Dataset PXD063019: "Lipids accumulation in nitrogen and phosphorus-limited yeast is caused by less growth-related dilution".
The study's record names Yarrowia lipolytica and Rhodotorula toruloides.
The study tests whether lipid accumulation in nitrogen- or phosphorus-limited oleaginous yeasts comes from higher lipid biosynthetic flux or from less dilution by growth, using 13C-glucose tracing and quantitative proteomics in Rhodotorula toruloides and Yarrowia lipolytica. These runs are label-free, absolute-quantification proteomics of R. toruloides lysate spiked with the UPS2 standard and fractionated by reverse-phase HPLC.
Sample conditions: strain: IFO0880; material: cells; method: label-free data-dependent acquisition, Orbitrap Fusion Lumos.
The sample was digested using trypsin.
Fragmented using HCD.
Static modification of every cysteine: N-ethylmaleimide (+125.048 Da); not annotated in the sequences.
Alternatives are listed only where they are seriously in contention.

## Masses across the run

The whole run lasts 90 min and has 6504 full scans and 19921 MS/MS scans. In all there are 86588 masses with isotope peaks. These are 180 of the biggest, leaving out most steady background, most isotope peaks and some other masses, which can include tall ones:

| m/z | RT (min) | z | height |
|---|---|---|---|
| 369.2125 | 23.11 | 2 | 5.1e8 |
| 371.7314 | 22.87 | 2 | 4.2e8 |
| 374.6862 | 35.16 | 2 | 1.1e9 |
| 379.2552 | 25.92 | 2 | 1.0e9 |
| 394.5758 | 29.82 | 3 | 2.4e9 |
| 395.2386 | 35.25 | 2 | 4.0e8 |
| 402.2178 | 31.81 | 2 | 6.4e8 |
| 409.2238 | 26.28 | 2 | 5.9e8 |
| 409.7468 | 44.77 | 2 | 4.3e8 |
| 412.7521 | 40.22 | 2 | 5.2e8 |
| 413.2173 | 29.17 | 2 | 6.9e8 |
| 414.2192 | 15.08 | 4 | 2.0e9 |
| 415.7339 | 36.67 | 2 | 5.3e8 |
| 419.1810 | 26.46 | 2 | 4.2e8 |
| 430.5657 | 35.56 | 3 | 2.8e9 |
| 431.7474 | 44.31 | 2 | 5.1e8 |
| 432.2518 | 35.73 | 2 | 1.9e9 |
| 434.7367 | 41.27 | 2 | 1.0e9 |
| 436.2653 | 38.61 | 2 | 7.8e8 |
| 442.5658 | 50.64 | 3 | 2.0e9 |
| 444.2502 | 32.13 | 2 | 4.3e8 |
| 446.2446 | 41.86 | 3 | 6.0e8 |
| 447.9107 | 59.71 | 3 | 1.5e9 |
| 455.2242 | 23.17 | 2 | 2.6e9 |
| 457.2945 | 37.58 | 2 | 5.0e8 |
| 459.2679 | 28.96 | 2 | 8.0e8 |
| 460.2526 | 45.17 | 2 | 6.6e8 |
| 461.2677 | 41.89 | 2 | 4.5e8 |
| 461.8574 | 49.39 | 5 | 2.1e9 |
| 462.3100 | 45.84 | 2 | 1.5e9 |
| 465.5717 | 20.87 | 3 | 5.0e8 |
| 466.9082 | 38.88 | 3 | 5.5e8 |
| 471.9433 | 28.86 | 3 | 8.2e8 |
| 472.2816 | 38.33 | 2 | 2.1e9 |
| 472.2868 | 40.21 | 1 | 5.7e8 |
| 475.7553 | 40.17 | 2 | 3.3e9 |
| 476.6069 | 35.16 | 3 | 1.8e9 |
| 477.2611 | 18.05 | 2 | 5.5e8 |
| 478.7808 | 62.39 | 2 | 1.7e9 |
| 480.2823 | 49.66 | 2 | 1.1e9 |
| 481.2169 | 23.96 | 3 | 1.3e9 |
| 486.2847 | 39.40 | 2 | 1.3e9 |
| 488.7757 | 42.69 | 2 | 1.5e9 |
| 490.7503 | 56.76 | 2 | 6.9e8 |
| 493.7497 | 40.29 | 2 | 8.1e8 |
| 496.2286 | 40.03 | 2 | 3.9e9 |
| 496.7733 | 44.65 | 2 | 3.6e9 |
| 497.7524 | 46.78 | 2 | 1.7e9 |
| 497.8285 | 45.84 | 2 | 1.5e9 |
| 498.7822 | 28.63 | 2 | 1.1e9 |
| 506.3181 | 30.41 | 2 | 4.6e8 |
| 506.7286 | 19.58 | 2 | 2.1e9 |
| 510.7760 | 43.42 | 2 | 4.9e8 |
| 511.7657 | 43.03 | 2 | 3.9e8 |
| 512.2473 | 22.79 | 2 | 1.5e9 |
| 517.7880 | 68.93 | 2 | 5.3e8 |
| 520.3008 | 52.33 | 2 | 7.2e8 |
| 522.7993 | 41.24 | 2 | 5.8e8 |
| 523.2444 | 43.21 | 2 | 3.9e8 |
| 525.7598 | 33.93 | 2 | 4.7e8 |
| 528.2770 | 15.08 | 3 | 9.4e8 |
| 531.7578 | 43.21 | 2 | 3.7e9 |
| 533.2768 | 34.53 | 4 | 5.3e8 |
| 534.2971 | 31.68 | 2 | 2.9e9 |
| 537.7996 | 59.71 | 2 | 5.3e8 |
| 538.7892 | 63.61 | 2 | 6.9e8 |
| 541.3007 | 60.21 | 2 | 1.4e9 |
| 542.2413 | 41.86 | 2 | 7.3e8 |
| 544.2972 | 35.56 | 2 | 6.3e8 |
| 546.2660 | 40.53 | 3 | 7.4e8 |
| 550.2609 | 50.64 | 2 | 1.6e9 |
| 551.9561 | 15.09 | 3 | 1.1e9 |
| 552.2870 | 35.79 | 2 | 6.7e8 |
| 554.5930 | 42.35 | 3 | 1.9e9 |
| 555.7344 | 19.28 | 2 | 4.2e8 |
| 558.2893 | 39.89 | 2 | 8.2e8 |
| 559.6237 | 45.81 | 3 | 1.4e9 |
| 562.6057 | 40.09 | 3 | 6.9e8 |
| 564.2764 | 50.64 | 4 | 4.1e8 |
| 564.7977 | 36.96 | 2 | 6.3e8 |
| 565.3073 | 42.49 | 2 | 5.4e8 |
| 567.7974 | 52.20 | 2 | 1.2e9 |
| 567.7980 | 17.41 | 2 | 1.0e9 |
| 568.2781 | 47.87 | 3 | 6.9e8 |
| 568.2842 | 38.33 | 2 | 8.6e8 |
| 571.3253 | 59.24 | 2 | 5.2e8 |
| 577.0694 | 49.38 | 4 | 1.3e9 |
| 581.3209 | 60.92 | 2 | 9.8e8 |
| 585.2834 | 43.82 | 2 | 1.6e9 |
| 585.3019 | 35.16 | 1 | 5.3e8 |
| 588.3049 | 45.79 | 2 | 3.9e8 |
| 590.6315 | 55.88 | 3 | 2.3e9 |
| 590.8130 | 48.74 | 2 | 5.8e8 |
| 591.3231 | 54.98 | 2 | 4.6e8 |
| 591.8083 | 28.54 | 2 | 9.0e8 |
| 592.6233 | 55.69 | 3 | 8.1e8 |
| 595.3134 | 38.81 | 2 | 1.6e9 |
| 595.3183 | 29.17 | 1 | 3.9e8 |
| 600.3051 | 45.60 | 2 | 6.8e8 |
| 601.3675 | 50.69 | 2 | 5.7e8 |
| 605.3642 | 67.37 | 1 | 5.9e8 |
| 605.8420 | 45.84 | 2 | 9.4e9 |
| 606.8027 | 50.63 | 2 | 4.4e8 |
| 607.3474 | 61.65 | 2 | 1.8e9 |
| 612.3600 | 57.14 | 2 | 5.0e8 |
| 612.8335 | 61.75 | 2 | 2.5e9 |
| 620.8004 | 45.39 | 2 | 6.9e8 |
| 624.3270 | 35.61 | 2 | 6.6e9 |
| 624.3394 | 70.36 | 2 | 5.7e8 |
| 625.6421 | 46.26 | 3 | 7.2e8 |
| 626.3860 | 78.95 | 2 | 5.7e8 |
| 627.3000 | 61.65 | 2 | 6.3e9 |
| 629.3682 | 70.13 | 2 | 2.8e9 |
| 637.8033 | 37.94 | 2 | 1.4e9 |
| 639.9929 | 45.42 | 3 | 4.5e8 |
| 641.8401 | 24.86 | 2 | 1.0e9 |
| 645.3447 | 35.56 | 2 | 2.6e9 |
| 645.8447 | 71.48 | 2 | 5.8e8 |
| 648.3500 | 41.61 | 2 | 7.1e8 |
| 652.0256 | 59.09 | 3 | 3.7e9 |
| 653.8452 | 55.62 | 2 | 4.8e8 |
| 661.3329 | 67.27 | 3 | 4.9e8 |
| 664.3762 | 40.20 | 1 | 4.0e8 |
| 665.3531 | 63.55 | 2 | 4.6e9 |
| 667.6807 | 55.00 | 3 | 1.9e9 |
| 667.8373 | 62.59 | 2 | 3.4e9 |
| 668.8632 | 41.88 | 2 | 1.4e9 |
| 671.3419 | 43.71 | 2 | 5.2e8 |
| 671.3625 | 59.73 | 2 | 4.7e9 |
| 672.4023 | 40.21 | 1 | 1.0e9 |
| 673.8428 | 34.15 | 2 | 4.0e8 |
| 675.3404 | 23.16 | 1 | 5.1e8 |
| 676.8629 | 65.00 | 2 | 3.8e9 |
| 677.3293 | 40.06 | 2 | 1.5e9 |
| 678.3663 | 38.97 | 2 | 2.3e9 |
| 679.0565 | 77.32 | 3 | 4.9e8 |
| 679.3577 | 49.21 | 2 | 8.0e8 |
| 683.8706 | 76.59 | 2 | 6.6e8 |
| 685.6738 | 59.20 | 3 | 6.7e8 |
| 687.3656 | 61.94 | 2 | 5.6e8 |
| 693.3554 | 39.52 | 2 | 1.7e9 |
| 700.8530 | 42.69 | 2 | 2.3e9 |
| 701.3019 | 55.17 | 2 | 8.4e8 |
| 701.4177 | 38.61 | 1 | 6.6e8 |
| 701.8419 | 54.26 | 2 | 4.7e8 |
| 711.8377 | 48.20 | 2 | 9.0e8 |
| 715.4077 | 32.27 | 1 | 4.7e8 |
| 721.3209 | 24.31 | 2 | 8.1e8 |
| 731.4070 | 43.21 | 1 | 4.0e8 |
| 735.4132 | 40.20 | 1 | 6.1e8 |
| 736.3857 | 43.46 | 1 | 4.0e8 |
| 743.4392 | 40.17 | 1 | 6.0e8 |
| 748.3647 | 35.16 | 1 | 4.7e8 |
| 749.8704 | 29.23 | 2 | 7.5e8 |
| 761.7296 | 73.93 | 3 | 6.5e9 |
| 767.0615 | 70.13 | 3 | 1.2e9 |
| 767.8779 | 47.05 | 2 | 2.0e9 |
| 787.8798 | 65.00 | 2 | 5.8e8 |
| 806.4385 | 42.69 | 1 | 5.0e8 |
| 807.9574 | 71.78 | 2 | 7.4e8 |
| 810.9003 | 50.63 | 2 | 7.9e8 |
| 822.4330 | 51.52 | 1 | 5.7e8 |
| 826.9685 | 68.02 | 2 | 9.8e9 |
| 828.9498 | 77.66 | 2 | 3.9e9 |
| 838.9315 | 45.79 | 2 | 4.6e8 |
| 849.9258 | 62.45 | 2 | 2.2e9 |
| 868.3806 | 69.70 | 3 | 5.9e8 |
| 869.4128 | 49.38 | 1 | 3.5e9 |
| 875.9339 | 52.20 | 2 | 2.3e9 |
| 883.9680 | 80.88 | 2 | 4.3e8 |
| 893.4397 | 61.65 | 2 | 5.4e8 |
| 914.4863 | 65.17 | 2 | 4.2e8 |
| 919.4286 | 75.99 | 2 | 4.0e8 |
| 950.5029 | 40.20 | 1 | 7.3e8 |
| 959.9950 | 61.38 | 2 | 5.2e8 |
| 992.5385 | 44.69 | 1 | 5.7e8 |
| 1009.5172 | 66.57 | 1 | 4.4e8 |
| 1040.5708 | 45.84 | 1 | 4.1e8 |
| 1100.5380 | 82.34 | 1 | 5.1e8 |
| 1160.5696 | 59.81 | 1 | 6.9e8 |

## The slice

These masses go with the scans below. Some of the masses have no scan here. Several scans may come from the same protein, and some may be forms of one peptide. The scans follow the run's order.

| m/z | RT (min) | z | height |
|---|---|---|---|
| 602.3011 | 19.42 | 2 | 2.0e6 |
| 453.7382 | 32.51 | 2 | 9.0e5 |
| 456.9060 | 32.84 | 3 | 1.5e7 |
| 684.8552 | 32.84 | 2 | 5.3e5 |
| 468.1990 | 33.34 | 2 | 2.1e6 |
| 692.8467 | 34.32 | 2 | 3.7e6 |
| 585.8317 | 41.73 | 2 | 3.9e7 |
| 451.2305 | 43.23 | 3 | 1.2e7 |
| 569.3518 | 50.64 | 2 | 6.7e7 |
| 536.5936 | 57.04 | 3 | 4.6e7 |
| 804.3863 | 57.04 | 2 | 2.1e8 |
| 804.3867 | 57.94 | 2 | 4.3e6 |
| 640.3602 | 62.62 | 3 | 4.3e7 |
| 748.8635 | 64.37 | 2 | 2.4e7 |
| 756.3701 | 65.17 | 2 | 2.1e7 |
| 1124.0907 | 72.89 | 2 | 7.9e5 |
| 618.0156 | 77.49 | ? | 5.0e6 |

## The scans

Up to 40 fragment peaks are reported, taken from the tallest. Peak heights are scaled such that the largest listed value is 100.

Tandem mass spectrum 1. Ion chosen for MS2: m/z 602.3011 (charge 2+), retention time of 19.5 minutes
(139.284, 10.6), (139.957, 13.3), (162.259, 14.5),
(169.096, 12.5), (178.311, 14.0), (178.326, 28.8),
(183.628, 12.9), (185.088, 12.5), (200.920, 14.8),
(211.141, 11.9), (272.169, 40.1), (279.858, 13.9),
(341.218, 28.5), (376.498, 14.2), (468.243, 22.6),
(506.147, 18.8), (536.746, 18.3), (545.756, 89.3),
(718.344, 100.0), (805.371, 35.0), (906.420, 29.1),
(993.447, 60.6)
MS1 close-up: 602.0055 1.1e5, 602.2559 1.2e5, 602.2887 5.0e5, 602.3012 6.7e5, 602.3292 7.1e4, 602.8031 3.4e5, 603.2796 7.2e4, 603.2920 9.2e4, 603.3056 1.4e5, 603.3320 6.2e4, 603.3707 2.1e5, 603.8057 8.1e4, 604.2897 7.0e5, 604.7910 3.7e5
Assignment: LPSTSPSSSNAR
Estimated confidence: 0.90
Other candidates: none close
Peaks accounted for: {"718.344": "y7", "545.756": "y11^2+", "993.447": "y10", "805.371": "y8", "906.420": "y9", "468.243": "b5-H2O", "536.746": "y11-H2O^2+", "211.141": "b2"}

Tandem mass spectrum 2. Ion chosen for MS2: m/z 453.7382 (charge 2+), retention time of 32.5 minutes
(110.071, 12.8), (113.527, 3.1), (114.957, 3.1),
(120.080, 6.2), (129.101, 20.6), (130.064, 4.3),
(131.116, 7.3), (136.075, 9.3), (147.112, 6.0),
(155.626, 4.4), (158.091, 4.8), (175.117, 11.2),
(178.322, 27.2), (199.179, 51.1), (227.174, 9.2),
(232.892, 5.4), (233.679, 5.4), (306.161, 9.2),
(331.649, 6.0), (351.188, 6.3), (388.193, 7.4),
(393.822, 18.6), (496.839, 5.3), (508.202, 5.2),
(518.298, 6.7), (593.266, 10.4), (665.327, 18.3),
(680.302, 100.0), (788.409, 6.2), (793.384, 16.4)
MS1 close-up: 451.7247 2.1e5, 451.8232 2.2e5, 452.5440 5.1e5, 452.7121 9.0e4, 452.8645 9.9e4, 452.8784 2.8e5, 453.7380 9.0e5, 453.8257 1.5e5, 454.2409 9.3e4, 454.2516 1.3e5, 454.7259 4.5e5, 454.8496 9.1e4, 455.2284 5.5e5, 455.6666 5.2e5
Assignment: LLSGTEMR
Estimated confidence: 0.99
Other candidates: none close
Peaks accounted for: {"680.302": "y6", "199.179": "a2", "793.384": "y7", "175.117": "y1", "593.266": "y5", "227.174": "b2", "306.161": "y2", "388.193": "y7-H2O^2+", "331.649": "y6-H2O^2+", "158.091": "y1-NH3"}

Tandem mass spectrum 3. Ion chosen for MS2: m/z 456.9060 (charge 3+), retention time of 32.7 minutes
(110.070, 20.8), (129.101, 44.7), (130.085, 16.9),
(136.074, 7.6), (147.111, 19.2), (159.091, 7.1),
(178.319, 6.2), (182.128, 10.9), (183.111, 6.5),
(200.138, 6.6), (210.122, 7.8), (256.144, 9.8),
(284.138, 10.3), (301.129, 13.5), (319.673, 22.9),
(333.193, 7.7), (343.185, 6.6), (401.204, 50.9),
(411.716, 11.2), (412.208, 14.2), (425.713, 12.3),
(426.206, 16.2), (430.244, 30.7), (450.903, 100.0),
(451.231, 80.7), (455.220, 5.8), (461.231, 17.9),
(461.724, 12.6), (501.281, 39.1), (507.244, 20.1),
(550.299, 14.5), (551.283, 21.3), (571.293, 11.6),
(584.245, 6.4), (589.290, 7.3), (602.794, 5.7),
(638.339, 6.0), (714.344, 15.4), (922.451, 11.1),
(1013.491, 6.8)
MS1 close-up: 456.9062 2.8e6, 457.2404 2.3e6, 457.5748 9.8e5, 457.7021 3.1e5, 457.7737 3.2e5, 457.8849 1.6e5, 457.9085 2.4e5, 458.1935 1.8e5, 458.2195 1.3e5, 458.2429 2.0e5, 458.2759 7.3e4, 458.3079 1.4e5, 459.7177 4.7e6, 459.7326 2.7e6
Assignment: QVKPDYHAPWK
Estimated confidence: 0.99
Other candidates: none close
Peaks accounted for: {"450.903": "p-H2O^3+", "451.231": "p-NH3^3+", "401.204": "y6^2+", "129.101": "y1-H2O", "501.281": "y4", "430.244": "y3", "319.673": "y5^2+", "551.283": "b5-NH3", "110.070": "immonium H", "507.244": "y8^2+", "147.111": "y1", "461.231": "b8-H2O^2+", "130.085": "y1-NH3", "426.206": "b7-NH3^2+", "714.344": "b6-NH3", "550.299": "b5-H2O", "301.129": "int. YH", "461.724": "b8-NH3^2+", "425.713": "b7-H2O^2+", "571.293": "y9^2+", "284.138": "int. PW", "256.144": "int. PW-CO", "210.122": "b2-H2O", "333.193": "y2", "136.074": "immonium Y", "159.091": "immonium W", "1013.491": "y8", "200.138": "a2", "584.245": "int. PDYHA", "638.339": "y5", "602.794": "b10-H2O^2+"}

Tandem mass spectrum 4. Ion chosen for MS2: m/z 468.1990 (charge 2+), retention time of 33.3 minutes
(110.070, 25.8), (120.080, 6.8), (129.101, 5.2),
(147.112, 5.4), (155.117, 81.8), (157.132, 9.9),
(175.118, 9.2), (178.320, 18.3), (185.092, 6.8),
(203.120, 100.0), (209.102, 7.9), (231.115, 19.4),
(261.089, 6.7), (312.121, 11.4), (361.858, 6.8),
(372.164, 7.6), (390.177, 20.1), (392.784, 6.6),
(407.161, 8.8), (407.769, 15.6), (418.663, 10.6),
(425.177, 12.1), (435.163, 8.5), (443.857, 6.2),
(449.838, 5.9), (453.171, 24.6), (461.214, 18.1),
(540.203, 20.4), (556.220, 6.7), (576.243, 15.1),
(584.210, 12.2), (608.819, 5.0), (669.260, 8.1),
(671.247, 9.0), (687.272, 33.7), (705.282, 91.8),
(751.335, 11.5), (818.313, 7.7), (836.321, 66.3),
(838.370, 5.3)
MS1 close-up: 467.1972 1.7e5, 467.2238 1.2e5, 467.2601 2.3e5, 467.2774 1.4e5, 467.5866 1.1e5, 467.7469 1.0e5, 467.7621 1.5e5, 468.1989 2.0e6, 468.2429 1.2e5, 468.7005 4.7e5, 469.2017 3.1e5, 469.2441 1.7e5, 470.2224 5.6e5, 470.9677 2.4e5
Assignment: VMEDAHSF
Estimated confidence: 0.99
Other candidates: none close
Peaks accounted for: {"203.120": "a2", "705.282": "y6", "836.321": "y7", "687.272": "y6-H2O", "110.070": "immonium H", "453.171": "int. EDAH", "390.177": "y3", "231.115": "b2", "461.214": "y4", "576.243": "y5", "418.663": "y7^2+", "209.102": "int. AH", "818.313": "y7-H2O", "372.164": "y3-H2O", "120.080": "immonium F", "261.089": "int. ME"}

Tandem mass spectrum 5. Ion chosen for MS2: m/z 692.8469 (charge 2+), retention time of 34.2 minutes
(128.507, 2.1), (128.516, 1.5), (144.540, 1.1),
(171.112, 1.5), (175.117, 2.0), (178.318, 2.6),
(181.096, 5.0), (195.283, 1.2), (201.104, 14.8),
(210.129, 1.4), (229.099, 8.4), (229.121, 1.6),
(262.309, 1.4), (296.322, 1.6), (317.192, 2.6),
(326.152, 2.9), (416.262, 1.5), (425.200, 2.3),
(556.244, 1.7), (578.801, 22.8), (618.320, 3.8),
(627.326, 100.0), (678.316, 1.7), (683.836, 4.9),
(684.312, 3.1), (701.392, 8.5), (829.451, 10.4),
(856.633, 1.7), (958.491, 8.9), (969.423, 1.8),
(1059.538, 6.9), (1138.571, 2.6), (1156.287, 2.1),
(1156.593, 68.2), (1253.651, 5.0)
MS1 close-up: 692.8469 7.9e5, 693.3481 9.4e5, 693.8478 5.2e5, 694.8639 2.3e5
Assignment: MPPTEQGEVVAAR
Estimated confidence: 0.99
Other candidates: none close
Peaks accounted for: {"627.326": "y12^2+", "1156.593": "y11", "578.801": "y11^2+", "201.104": "a2", "829.451": "y8", "958.491": "y9", "701.392": "y7", "229.099": "b2", "1059.538": "y10", "1253.651": "y12", "683.836": "p-H2O^2+", "618.320": "y12-H2O^2+", "326.152": "b3", "1138.571": "y11-H2O", "317.192": "y3", "425.200": "int. PPTE", "175.117": "y1", "969.423": "b9", "556.244": "b5", "416.262": "y4", "171.112": "int. VA"}

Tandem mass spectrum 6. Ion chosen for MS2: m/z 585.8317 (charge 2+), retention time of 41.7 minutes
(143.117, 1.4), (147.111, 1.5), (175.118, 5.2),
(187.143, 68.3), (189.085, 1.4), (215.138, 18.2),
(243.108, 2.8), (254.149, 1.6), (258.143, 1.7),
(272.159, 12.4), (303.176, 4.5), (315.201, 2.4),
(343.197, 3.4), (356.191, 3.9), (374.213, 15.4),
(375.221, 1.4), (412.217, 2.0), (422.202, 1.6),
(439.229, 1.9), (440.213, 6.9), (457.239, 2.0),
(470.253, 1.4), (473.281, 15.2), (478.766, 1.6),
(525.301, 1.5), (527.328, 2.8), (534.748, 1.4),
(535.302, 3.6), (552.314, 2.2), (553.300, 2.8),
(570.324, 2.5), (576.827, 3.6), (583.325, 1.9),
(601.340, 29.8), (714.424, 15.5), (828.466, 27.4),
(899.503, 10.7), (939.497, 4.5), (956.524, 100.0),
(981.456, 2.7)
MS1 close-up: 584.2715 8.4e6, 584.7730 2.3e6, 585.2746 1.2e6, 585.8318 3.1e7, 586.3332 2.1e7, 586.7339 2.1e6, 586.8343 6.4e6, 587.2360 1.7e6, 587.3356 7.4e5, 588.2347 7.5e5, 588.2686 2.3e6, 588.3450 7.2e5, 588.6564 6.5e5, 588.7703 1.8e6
Assignment: TLGANLQVAQR
Estimated confidence: 0.95
Other candidates: none close
Peaks accounted for: {"956.524": "y9", "187.143": "a2", "601.340": "y5", "828.466": "y7", "215.138": "b2", "714.424": "y6", "374.213": "y3", "473.281": "y4", "272.159": "b3", "899.503": "y8", "440.213": "b5-NH3", "175.118": "y1", "303.176": "y2", "939.497": "y9-NH3", "356.191": "int. NLQ", "535.302": "y10^2+", "576.827": "p-H2O^2+", "343.197": "b4", "553.300": "b6-NH3", "243.108": "int. GAN", "570.324": "b6", "315.201": "a4", "552.314": "b6-H2O", "457.239": "b5", "439.229": "b5-H2O", "478.766": "y9^2+", "254.149": "b3-H2O", "470.253": "y9-NH3^2+"}

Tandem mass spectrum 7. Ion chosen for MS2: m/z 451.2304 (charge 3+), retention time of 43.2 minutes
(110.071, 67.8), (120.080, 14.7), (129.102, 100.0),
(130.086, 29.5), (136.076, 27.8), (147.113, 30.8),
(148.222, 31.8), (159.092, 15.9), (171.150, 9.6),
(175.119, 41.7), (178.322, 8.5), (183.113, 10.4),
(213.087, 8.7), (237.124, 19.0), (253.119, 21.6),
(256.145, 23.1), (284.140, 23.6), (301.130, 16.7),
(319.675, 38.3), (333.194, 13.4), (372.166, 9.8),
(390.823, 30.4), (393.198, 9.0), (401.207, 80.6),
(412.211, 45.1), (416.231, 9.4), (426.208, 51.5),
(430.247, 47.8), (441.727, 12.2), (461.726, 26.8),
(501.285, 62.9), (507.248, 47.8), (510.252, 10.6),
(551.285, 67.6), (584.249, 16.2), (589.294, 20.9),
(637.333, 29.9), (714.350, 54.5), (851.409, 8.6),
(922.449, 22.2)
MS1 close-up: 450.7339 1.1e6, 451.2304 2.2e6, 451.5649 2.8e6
Relative to scan 3, this peptide measures about 17.03 Da lighter. Shared peaks include that scan's y1, y2, y3, y4, y5^2+, y6^2+ and y8^2+.
Assignment: (pyro)-QVKPDYHAPWK
Estimated confidence: 0.99
Other candidates: none close
Peaks accounted for: {"129.102": "y1-H2O", "401.207": "y6^2+", "110.071": "immonium H", "551.285": "b5", "501.285": "y4", "714.350": "b6", "426.208": "b7^2+", "430.247": "y3", "507.248": "y8^2+", "319.675": "y5^2+", "147.113": "y1", "130.086": "y1-NH3", "136.076": "immonium Y", "461.726": "b8^2+", "284.140": "int. PW", "256.145": "int. PW-CO", "922.449": "b8", "301.130": "int. YH", "584.249": "int. PDYHA", "159.092": "immonium W", "333.194": "y2", "510.252": "b9^2+", "183.113": "a2", "372.166": "int. YHA", "213.087": "int. PD", "851.409": "b7"}

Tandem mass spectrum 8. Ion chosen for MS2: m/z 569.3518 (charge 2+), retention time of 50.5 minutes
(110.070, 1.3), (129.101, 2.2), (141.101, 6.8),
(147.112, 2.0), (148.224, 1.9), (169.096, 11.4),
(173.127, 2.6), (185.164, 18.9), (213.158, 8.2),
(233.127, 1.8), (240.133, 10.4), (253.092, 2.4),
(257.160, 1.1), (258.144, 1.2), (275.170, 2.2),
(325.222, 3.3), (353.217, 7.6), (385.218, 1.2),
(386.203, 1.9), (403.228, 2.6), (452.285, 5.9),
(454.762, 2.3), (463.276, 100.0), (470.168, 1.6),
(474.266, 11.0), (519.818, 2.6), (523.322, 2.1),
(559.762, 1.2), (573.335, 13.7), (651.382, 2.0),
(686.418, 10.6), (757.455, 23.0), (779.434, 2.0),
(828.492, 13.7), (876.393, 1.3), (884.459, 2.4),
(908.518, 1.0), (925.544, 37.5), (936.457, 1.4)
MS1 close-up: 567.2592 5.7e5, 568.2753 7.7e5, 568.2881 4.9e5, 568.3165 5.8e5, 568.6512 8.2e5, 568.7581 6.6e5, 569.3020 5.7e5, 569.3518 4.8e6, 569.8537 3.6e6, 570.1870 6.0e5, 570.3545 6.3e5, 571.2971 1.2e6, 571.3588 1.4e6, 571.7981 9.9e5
Assignment: VLPAALVAQQK
Estimated confidence: 0.99
Other candidates: none close
Peaks accounted for: {"463.276": "y9^2+", "925.544": "y9", "757.455": "y7", "185.164": "a2", "828.492": "y8", "573.335": "y5", "169.096": "int. PA", "474.266": "y4", "686.418": "y6", "240.133": "int. PAA", "213.158": "b2", "353.217": "int. LPAA", "141.101": "int. PA-CO", "452.285": "b5", "403.228": "y3", "519.818": "y10^2+", "454.762": "y9-NH3^2+", "275.170": "y2", "129.101": "y1-H2O", "523.322": "int. PAALVA", "147.112": "y1", "386.203": "y3-NH3", "385.218": "y3-H2O", "258.144": "y2-NH3", "257.160": "y2-H2O", "908.518": "y9-NH3"}

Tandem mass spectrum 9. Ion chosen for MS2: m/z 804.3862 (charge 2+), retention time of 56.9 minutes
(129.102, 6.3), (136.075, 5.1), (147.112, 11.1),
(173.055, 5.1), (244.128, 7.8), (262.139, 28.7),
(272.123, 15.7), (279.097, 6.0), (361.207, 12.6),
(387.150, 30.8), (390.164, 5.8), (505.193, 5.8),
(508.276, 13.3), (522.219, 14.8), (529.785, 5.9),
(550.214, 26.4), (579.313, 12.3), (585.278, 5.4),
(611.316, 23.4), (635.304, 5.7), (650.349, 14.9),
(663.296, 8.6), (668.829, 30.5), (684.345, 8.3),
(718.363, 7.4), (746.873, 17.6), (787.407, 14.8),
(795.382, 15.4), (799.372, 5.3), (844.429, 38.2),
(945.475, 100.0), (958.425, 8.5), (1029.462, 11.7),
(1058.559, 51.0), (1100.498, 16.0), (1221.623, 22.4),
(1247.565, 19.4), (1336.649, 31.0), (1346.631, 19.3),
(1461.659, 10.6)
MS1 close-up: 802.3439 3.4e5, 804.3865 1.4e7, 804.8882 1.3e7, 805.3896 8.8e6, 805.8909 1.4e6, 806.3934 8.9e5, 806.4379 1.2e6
Assignment: DGVDYITGHAAFVDK
Estimated confidence: 0.99
Other candidates: none close
Peaks accounted for: {"945.475": "y9", "1058.559": "y10", "844.429": "y8", "1336.649": "y12", "387.150": "b4", "668.829": "y12^2+", "262.139": "y2", "550.214": "b5", "611.316": "y11^2+", "1221.623": "y11", "1247.565": "b12", "1346.631": "b13", "746.873": "y14^2+", "1100.498": "b11", "272.123": "b3", "795.382": "p-H2O^2+", "650.349": "y6", "787.407": "y7", "522.219": "a5", "508.276": "y4", "361.207": "y3", "579.313": "y5", "1029.462": "b10", "147.112": "y1", "1461.659": "b14", "663.296": "b6", "958.425": "b9", "244.128": "a3", "718.363": "y13^2+", "129.102": "y1-H2O", "279.097": "int. DY", "529.785": "y10^2+", "635.304": "a6", "136.075": "immonium Y", "173.055": "b2"}

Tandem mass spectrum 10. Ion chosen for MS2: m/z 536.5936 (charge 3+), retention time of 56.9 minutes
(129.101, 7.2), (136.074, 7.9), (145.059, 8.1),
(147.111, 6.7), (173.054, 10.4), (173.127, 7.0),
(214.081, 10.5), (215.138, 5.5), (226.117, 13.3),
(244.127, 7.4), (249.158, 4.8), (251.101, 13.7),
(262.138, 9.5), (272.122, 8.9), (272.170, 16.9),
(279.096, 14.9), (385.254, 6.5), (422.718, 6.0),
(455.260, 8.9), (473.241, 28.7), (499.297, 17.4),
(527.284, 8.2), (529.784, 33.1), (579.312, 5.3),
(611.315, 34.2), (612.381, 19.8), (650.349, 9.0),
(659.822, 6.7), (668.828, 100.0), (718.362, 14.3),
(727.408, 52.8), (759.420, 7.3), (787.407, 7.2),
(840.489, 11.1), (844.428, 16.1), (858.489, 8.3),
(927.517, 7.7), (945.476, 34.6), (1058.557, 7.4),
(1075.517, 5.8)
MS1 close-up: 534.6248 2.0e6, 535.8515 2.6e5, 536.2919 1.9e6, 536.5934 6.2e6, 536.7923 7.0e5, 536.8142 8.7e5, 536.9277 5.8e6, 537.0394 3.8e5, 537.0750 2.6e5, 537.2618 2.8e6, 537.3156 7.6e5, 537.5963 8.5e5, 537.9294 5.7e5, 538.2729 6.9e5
The same neutral mass as scan 9, at another charge and at about the same time. The peaks in common include that scan's y7, y8, y9, y10, y10^2+, y11^2+, y12^2+ and y13^2+.
Assignment: DGVDYITGHAAFVDK
Estimated confidence: 0.99
Other candidates: none close
Peaks accounted for: {"668.828": "y12^2+", "945.476": "y9", "611.315": "y11^2+", "529.784": "y10^2+", "473.241": "y9^2+", "844.428": "y8", "279.096": "int. DY", "718.362": "y13^2+", "251.101": "int. DY-CO", "173.054": "b2", "262.138": "y2", "650.349": "y6", "272.122": "b3", "145.059": "a2", "136.074": "immonium Y", "1058.557": "y10", "244.127": "a3", "129.101": "y1-H2O", "787.407": "y7", "659.822": "y12-H2O^2+", "147.111": "y1", "422.718": "y8^2+", "215.138": "int. IT", "579.312": "y5"}

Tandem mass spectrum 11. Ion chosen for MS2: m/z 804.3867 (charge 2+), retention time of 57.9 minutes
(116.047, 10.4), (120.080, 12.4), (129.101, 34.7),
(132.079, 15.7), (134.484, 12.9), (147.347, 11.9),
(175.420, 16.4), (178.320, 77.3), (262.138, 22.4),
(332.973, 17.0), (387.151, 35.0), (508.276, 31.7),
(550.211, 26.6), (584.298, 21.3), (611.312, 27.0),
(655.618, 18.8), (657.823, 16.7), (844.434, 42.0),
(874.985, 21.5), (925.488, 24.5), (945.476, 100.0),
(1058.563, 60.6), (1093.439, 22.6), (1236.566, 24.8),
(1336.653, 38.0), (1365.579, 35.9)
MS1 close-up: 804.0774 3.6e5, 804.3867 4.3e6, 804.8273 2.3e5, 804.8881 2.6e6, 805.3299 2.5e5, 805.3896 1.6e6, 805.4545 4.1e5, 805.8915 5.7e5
Same neutral mass as scan 10, in a different charge state. Shared peaks include scan 10's y2, y8, y9, y10 and y11^2+.
Assignment: DGVDYITGHAAFVDK
Estimated confidence: 0.99
Other candidates: none close
Peaks accounted for: {"945.476": "y9", "1058.563": "y10", "844.434": "y8", "1336.653": "y12", "387.151": "b4", "129.101": "y1-H2O", "508.276": "y4", "611.312": "y11^2+", "550.211": "b5", "262.138": "y2", "120.080": "immonium F"}

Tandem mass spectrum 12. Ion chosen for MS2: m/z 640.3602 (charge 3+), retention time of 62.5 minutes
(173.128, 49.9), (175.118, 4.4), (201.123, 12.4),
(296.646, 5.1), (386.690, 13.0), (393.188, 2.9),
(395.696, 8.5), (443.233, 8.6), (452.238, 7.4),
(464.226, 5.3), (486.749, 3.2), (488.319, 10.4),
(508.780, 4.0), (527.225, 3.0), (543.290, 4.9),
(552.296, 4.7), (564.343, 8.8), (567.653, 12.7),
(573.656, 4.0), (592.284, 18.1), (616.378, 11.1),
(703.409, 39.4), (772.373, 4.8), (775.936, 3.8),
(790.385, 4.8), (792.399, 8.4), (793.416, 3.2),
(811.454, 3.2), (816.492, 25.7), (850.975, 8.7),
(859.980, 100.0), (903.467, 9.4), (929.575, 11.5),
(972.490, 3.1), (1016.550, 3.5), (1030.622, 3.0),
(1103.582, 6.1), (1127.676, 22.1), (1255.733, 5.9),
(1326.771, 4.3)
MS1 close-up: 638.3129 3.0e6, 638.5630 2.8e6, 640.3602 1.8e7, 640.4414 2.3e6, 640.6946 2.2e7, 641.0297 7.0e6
Assignment: SLPASHAQPTLLSQSLIR
Estimated confidence: 0.99
Other candidates: none close
Peaks accounted for: {"859.980": "y16^2+", "173.128": "a2", "703.409": "y6", "816.492": "y7", "1127.676": "y10", "592.284": "int. PASHAQ", "201.123": "b2", "929.575": "y8", "616.378": "y5", "488.319": "y4", "564.343": "y10^2+", "850.975": "y16-H2O^2+", "792.399": "b8", "1103.582": "b11", "1255.733": "y11", "464.226": "int. PASHA", "543.290": "b11-H2O^2+", "552.296": "b11^2+", "175.118": "y1", "1326.771": "y12", "573.656": "y16^3+", "775.936": "y14^2+", "486.749": "b10-H2O^2+", "811.454": "y15^2+", "972.490": "b10-H2O", "1030.622": "y9", "393.188": "int. PASH"}

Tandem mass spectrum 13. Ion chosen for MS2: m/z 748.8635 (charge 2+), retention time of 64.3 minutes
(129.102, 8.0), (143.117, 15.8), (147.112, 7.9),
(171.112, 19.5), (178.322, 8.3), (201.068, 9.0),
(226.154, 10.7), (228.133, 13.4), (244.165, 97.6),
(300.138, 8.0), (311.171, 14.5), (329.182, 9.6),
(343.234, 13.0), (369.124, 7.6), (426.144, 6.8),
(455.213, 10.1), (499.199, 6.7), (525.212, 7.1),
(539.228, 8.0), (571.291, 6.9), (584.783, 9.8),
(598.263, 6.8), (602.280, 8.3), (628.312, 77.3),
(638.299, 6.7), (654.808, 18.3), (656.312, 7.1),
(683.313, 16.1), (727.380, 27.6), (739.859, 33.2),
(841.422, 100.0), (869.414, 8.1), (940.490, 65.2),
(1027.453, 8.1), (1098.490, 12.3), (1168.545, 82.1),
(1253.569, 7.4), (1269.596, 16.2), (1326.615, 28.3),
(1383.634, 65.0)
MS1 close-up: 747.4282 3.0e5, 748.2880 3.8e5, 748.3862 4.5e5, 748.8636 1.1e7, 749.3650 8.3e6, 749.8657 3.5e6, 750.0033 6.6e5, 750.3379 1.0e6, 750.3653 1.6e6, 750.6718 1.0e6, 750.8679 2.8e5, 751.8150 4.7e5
Assignment: LGGTCVNVGCVPK
Estimated confidence: 0.99
Other candidates: none close
Peaks accounted for: {"841.422": "y7", "244.165": "y2", "1168.545": "y9", "628.312": "y5", "940.490": "y8", "1383.634": "y12", "739.859": "p-H2O^2+", "1326.615": "y11", "727.380": "y6", "171.112": "b2", "654.808": "y11-H2O^2+", "1269.596": "y10", "683.313": "y12-H2O^2+", "143.117": "a2", "311.171": "b4-H2O", "228.133": "b3", "343.234": "y3", "226.154": "y2-H2O", "584.783": "y9^2+", "329.182": "b4", "869.414": "b8", "129.102": "y1-H2O", "539.228": "b5-H2O", "147.112": "y1", "1253.569": "b11", "656.312": "b6", "571.291": "y4", "638.299": "b6-H2O", "499.199": "int. NVGC"}

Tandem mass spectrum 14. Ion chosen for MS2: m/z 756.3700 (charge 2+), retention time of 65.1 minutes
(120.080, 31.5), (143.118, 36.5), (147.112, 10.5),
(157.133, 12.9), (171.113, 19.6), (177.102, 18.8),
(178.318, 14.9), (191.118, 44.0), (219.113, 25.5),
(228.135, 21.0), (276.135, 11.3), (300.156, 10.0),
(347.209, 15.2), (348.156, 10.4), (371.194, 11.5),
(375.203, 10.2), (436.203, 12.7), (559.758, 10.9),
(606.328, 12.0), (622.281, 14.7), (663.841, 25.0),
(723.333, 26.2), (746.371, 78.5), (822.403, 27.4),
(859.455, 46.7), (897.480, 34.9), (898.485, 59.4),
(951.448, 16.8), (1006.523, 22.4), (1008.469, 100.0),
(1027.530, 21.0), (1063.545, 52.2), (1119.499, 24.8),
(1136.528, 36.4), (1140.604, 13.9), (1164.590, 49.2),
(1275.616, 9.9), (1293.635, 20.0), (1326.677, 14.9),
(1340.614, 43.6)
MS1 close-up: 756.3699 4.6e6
Assignment: AFETGFLGDEQGLK
Estimated confidence: 0.99
Other candidates: none close
Peaks accounted for: {"746.371": "y7", "1063.545": "y10", "1164.590": "y11", "859.455": "y8", "191.118": "a2", "120.080": "immonium F", "219.113": "b2", "1006.523": "y9", "1293.635": "y12", "147.112": "y1", "348.156": "b3", "375.203": "int. GFLG", "1275.616": "y12-H2O"}

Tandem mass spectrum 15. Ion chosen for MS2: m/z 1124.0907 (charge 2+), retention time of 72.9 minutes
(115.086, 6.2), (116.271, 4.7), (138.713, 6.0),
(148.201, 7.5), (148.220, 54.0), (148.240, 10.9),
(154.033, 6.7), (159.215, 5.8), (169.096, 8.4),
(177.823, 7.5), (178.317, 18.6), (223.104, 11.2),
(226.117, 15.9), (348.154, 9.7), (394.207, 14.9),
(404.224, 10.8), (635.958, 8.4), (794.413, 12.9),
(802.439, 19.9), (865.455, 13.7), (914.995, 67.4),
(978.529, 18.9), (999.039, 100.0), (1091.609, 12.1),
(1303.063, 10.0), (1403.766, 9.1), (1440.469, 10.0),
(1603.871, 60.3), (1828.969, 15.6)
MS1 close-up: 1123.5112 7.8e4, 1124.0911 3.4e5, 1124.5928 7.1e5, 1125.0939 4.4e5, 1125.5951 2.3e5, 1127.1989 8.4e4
Assignment: SYPAPQPTNSLLLAYQVQTR
Estimated confidence: 0.90
Other candidates: none close
Peaks accounted for: {"999.039": "y18^2+", "914.995": "y16^2+", "1603.871": "y14", "802.439": "y14^2+", "978.529": "y8", "226.117": "int. PQ", "1828.969": "y16", "394.207": "int. PAPQ", "865.455": "y7", "794.413": "y6", "1091.609": "y9", "223.104": "a2", "404.224": "y3", "348.154": "b3", "169.096": "int. PA"}

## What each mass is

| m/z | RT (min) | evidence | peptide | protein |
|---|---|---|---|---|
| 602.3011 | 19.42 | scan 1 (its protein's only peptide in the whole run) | LPSTSPSSSNAR | BY PROTMAP: gi|472581658|gb|EMS19381.1| RAM signaling pathway, SOG2 [Rhodosporidium toruloides NP11] gi|647398379|emb|CDR42238.1| RHTO0S06e11342g1_1 [Rhodosporidium toruloides] (A0A0K3CBS9) (rests on one peptide) |
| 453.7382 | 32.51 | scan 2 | LLSGTEMR | Methyltransferase type 11 (A0A2T0A711) |
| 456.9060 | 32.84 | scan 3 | QVKPDYHAPWK | Pre-mRNA-splicing factor PRP46 (A0A061AQC3) |
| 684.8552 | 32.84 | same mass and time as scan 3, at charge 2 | QVKPDYHAPWK | Pre-mRNA-splicing factor PRP46 (A0A061AQC3) |
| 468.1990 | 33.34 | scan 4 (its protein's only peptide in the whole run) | VMEDAHSF | Protein phosphatase 2C (A0A511KF83) (rests on one peptide) |
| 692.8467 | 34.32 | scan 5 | MPPTEQGEVVAAR | Methyltransferase type 11 (A0A2T0A711) |
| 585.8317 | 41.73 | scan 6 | TLGANLQVAQR | Methyltransferase type 11 (A0A2T0A711) |
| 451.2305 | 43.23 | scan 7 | (pyro)-QVKPDYHAPWK | Pre-mRNA-splicing factor PRP46 (A0A061AQC3) |
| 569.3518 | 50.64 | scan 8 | VLPAALVAQQK | Pre-mRNA-splicing factor PRP46 (A0A061AQC3) |
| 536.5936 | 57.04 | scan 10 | DGVDYITGHAAFVDK | Glutathione reductase (A0A2T0A7E1) |
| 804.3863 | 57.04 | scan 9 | DGVDYITGHAAFVDK | Glutathione reductase (A0A2T0A7E1) |
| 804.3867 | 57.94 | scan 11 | DGVDYITGHAAFVDK | Glutathione reductase (A0A2T0A7E1) |
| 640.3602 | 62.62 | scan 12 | SLPASHAQPTLLSQSLIR | Pre-mRNA-splicing factor PRP46 (A0A061AQC3) |
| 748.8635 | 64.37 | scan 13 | LGGTCVNVGCVPK | Glutathione reductase (A0A2T0A7E1) |
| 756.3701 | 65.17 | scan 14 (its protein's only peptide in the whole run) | AFETGFLGDEQGLK | Glutamate carboxypeptidase II (A0A2S9ZXE8) (rests on one peptide) |
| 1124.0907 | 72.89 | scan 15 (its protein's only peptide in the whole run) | SYPAPQPTNSLLLAYQVQTR | precorrin-2 dehydrogenase (A0A2T0ABX6) (rests on one peptide) |
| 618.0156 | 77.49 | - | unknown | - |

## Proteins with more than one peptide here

- Scans 2, 5 and 6: 3 peptides of Methyltransferase type 11 (AAT19DRAFT_15273, A0A2T0A711). These scans cover residues 44-54 and 1038-1058 of its 1344 residues.
- Scans 3, 7, 8 and 12: 3 peptides of Pre-mRNA-splicing factor PRP46 (RHTO0S_04e08966g, A0A061AQC3). These scans cover residues 59-69, 113-130 and 136-146 of its 446 residues.
- Scans 9, 10, 11 and 13: 2 peptides of Glutathione reductase (AAT19DRAFT_15482, A0A2T0A7E1). These scans cover residues 53-65 and 122-136 of its 490 residues.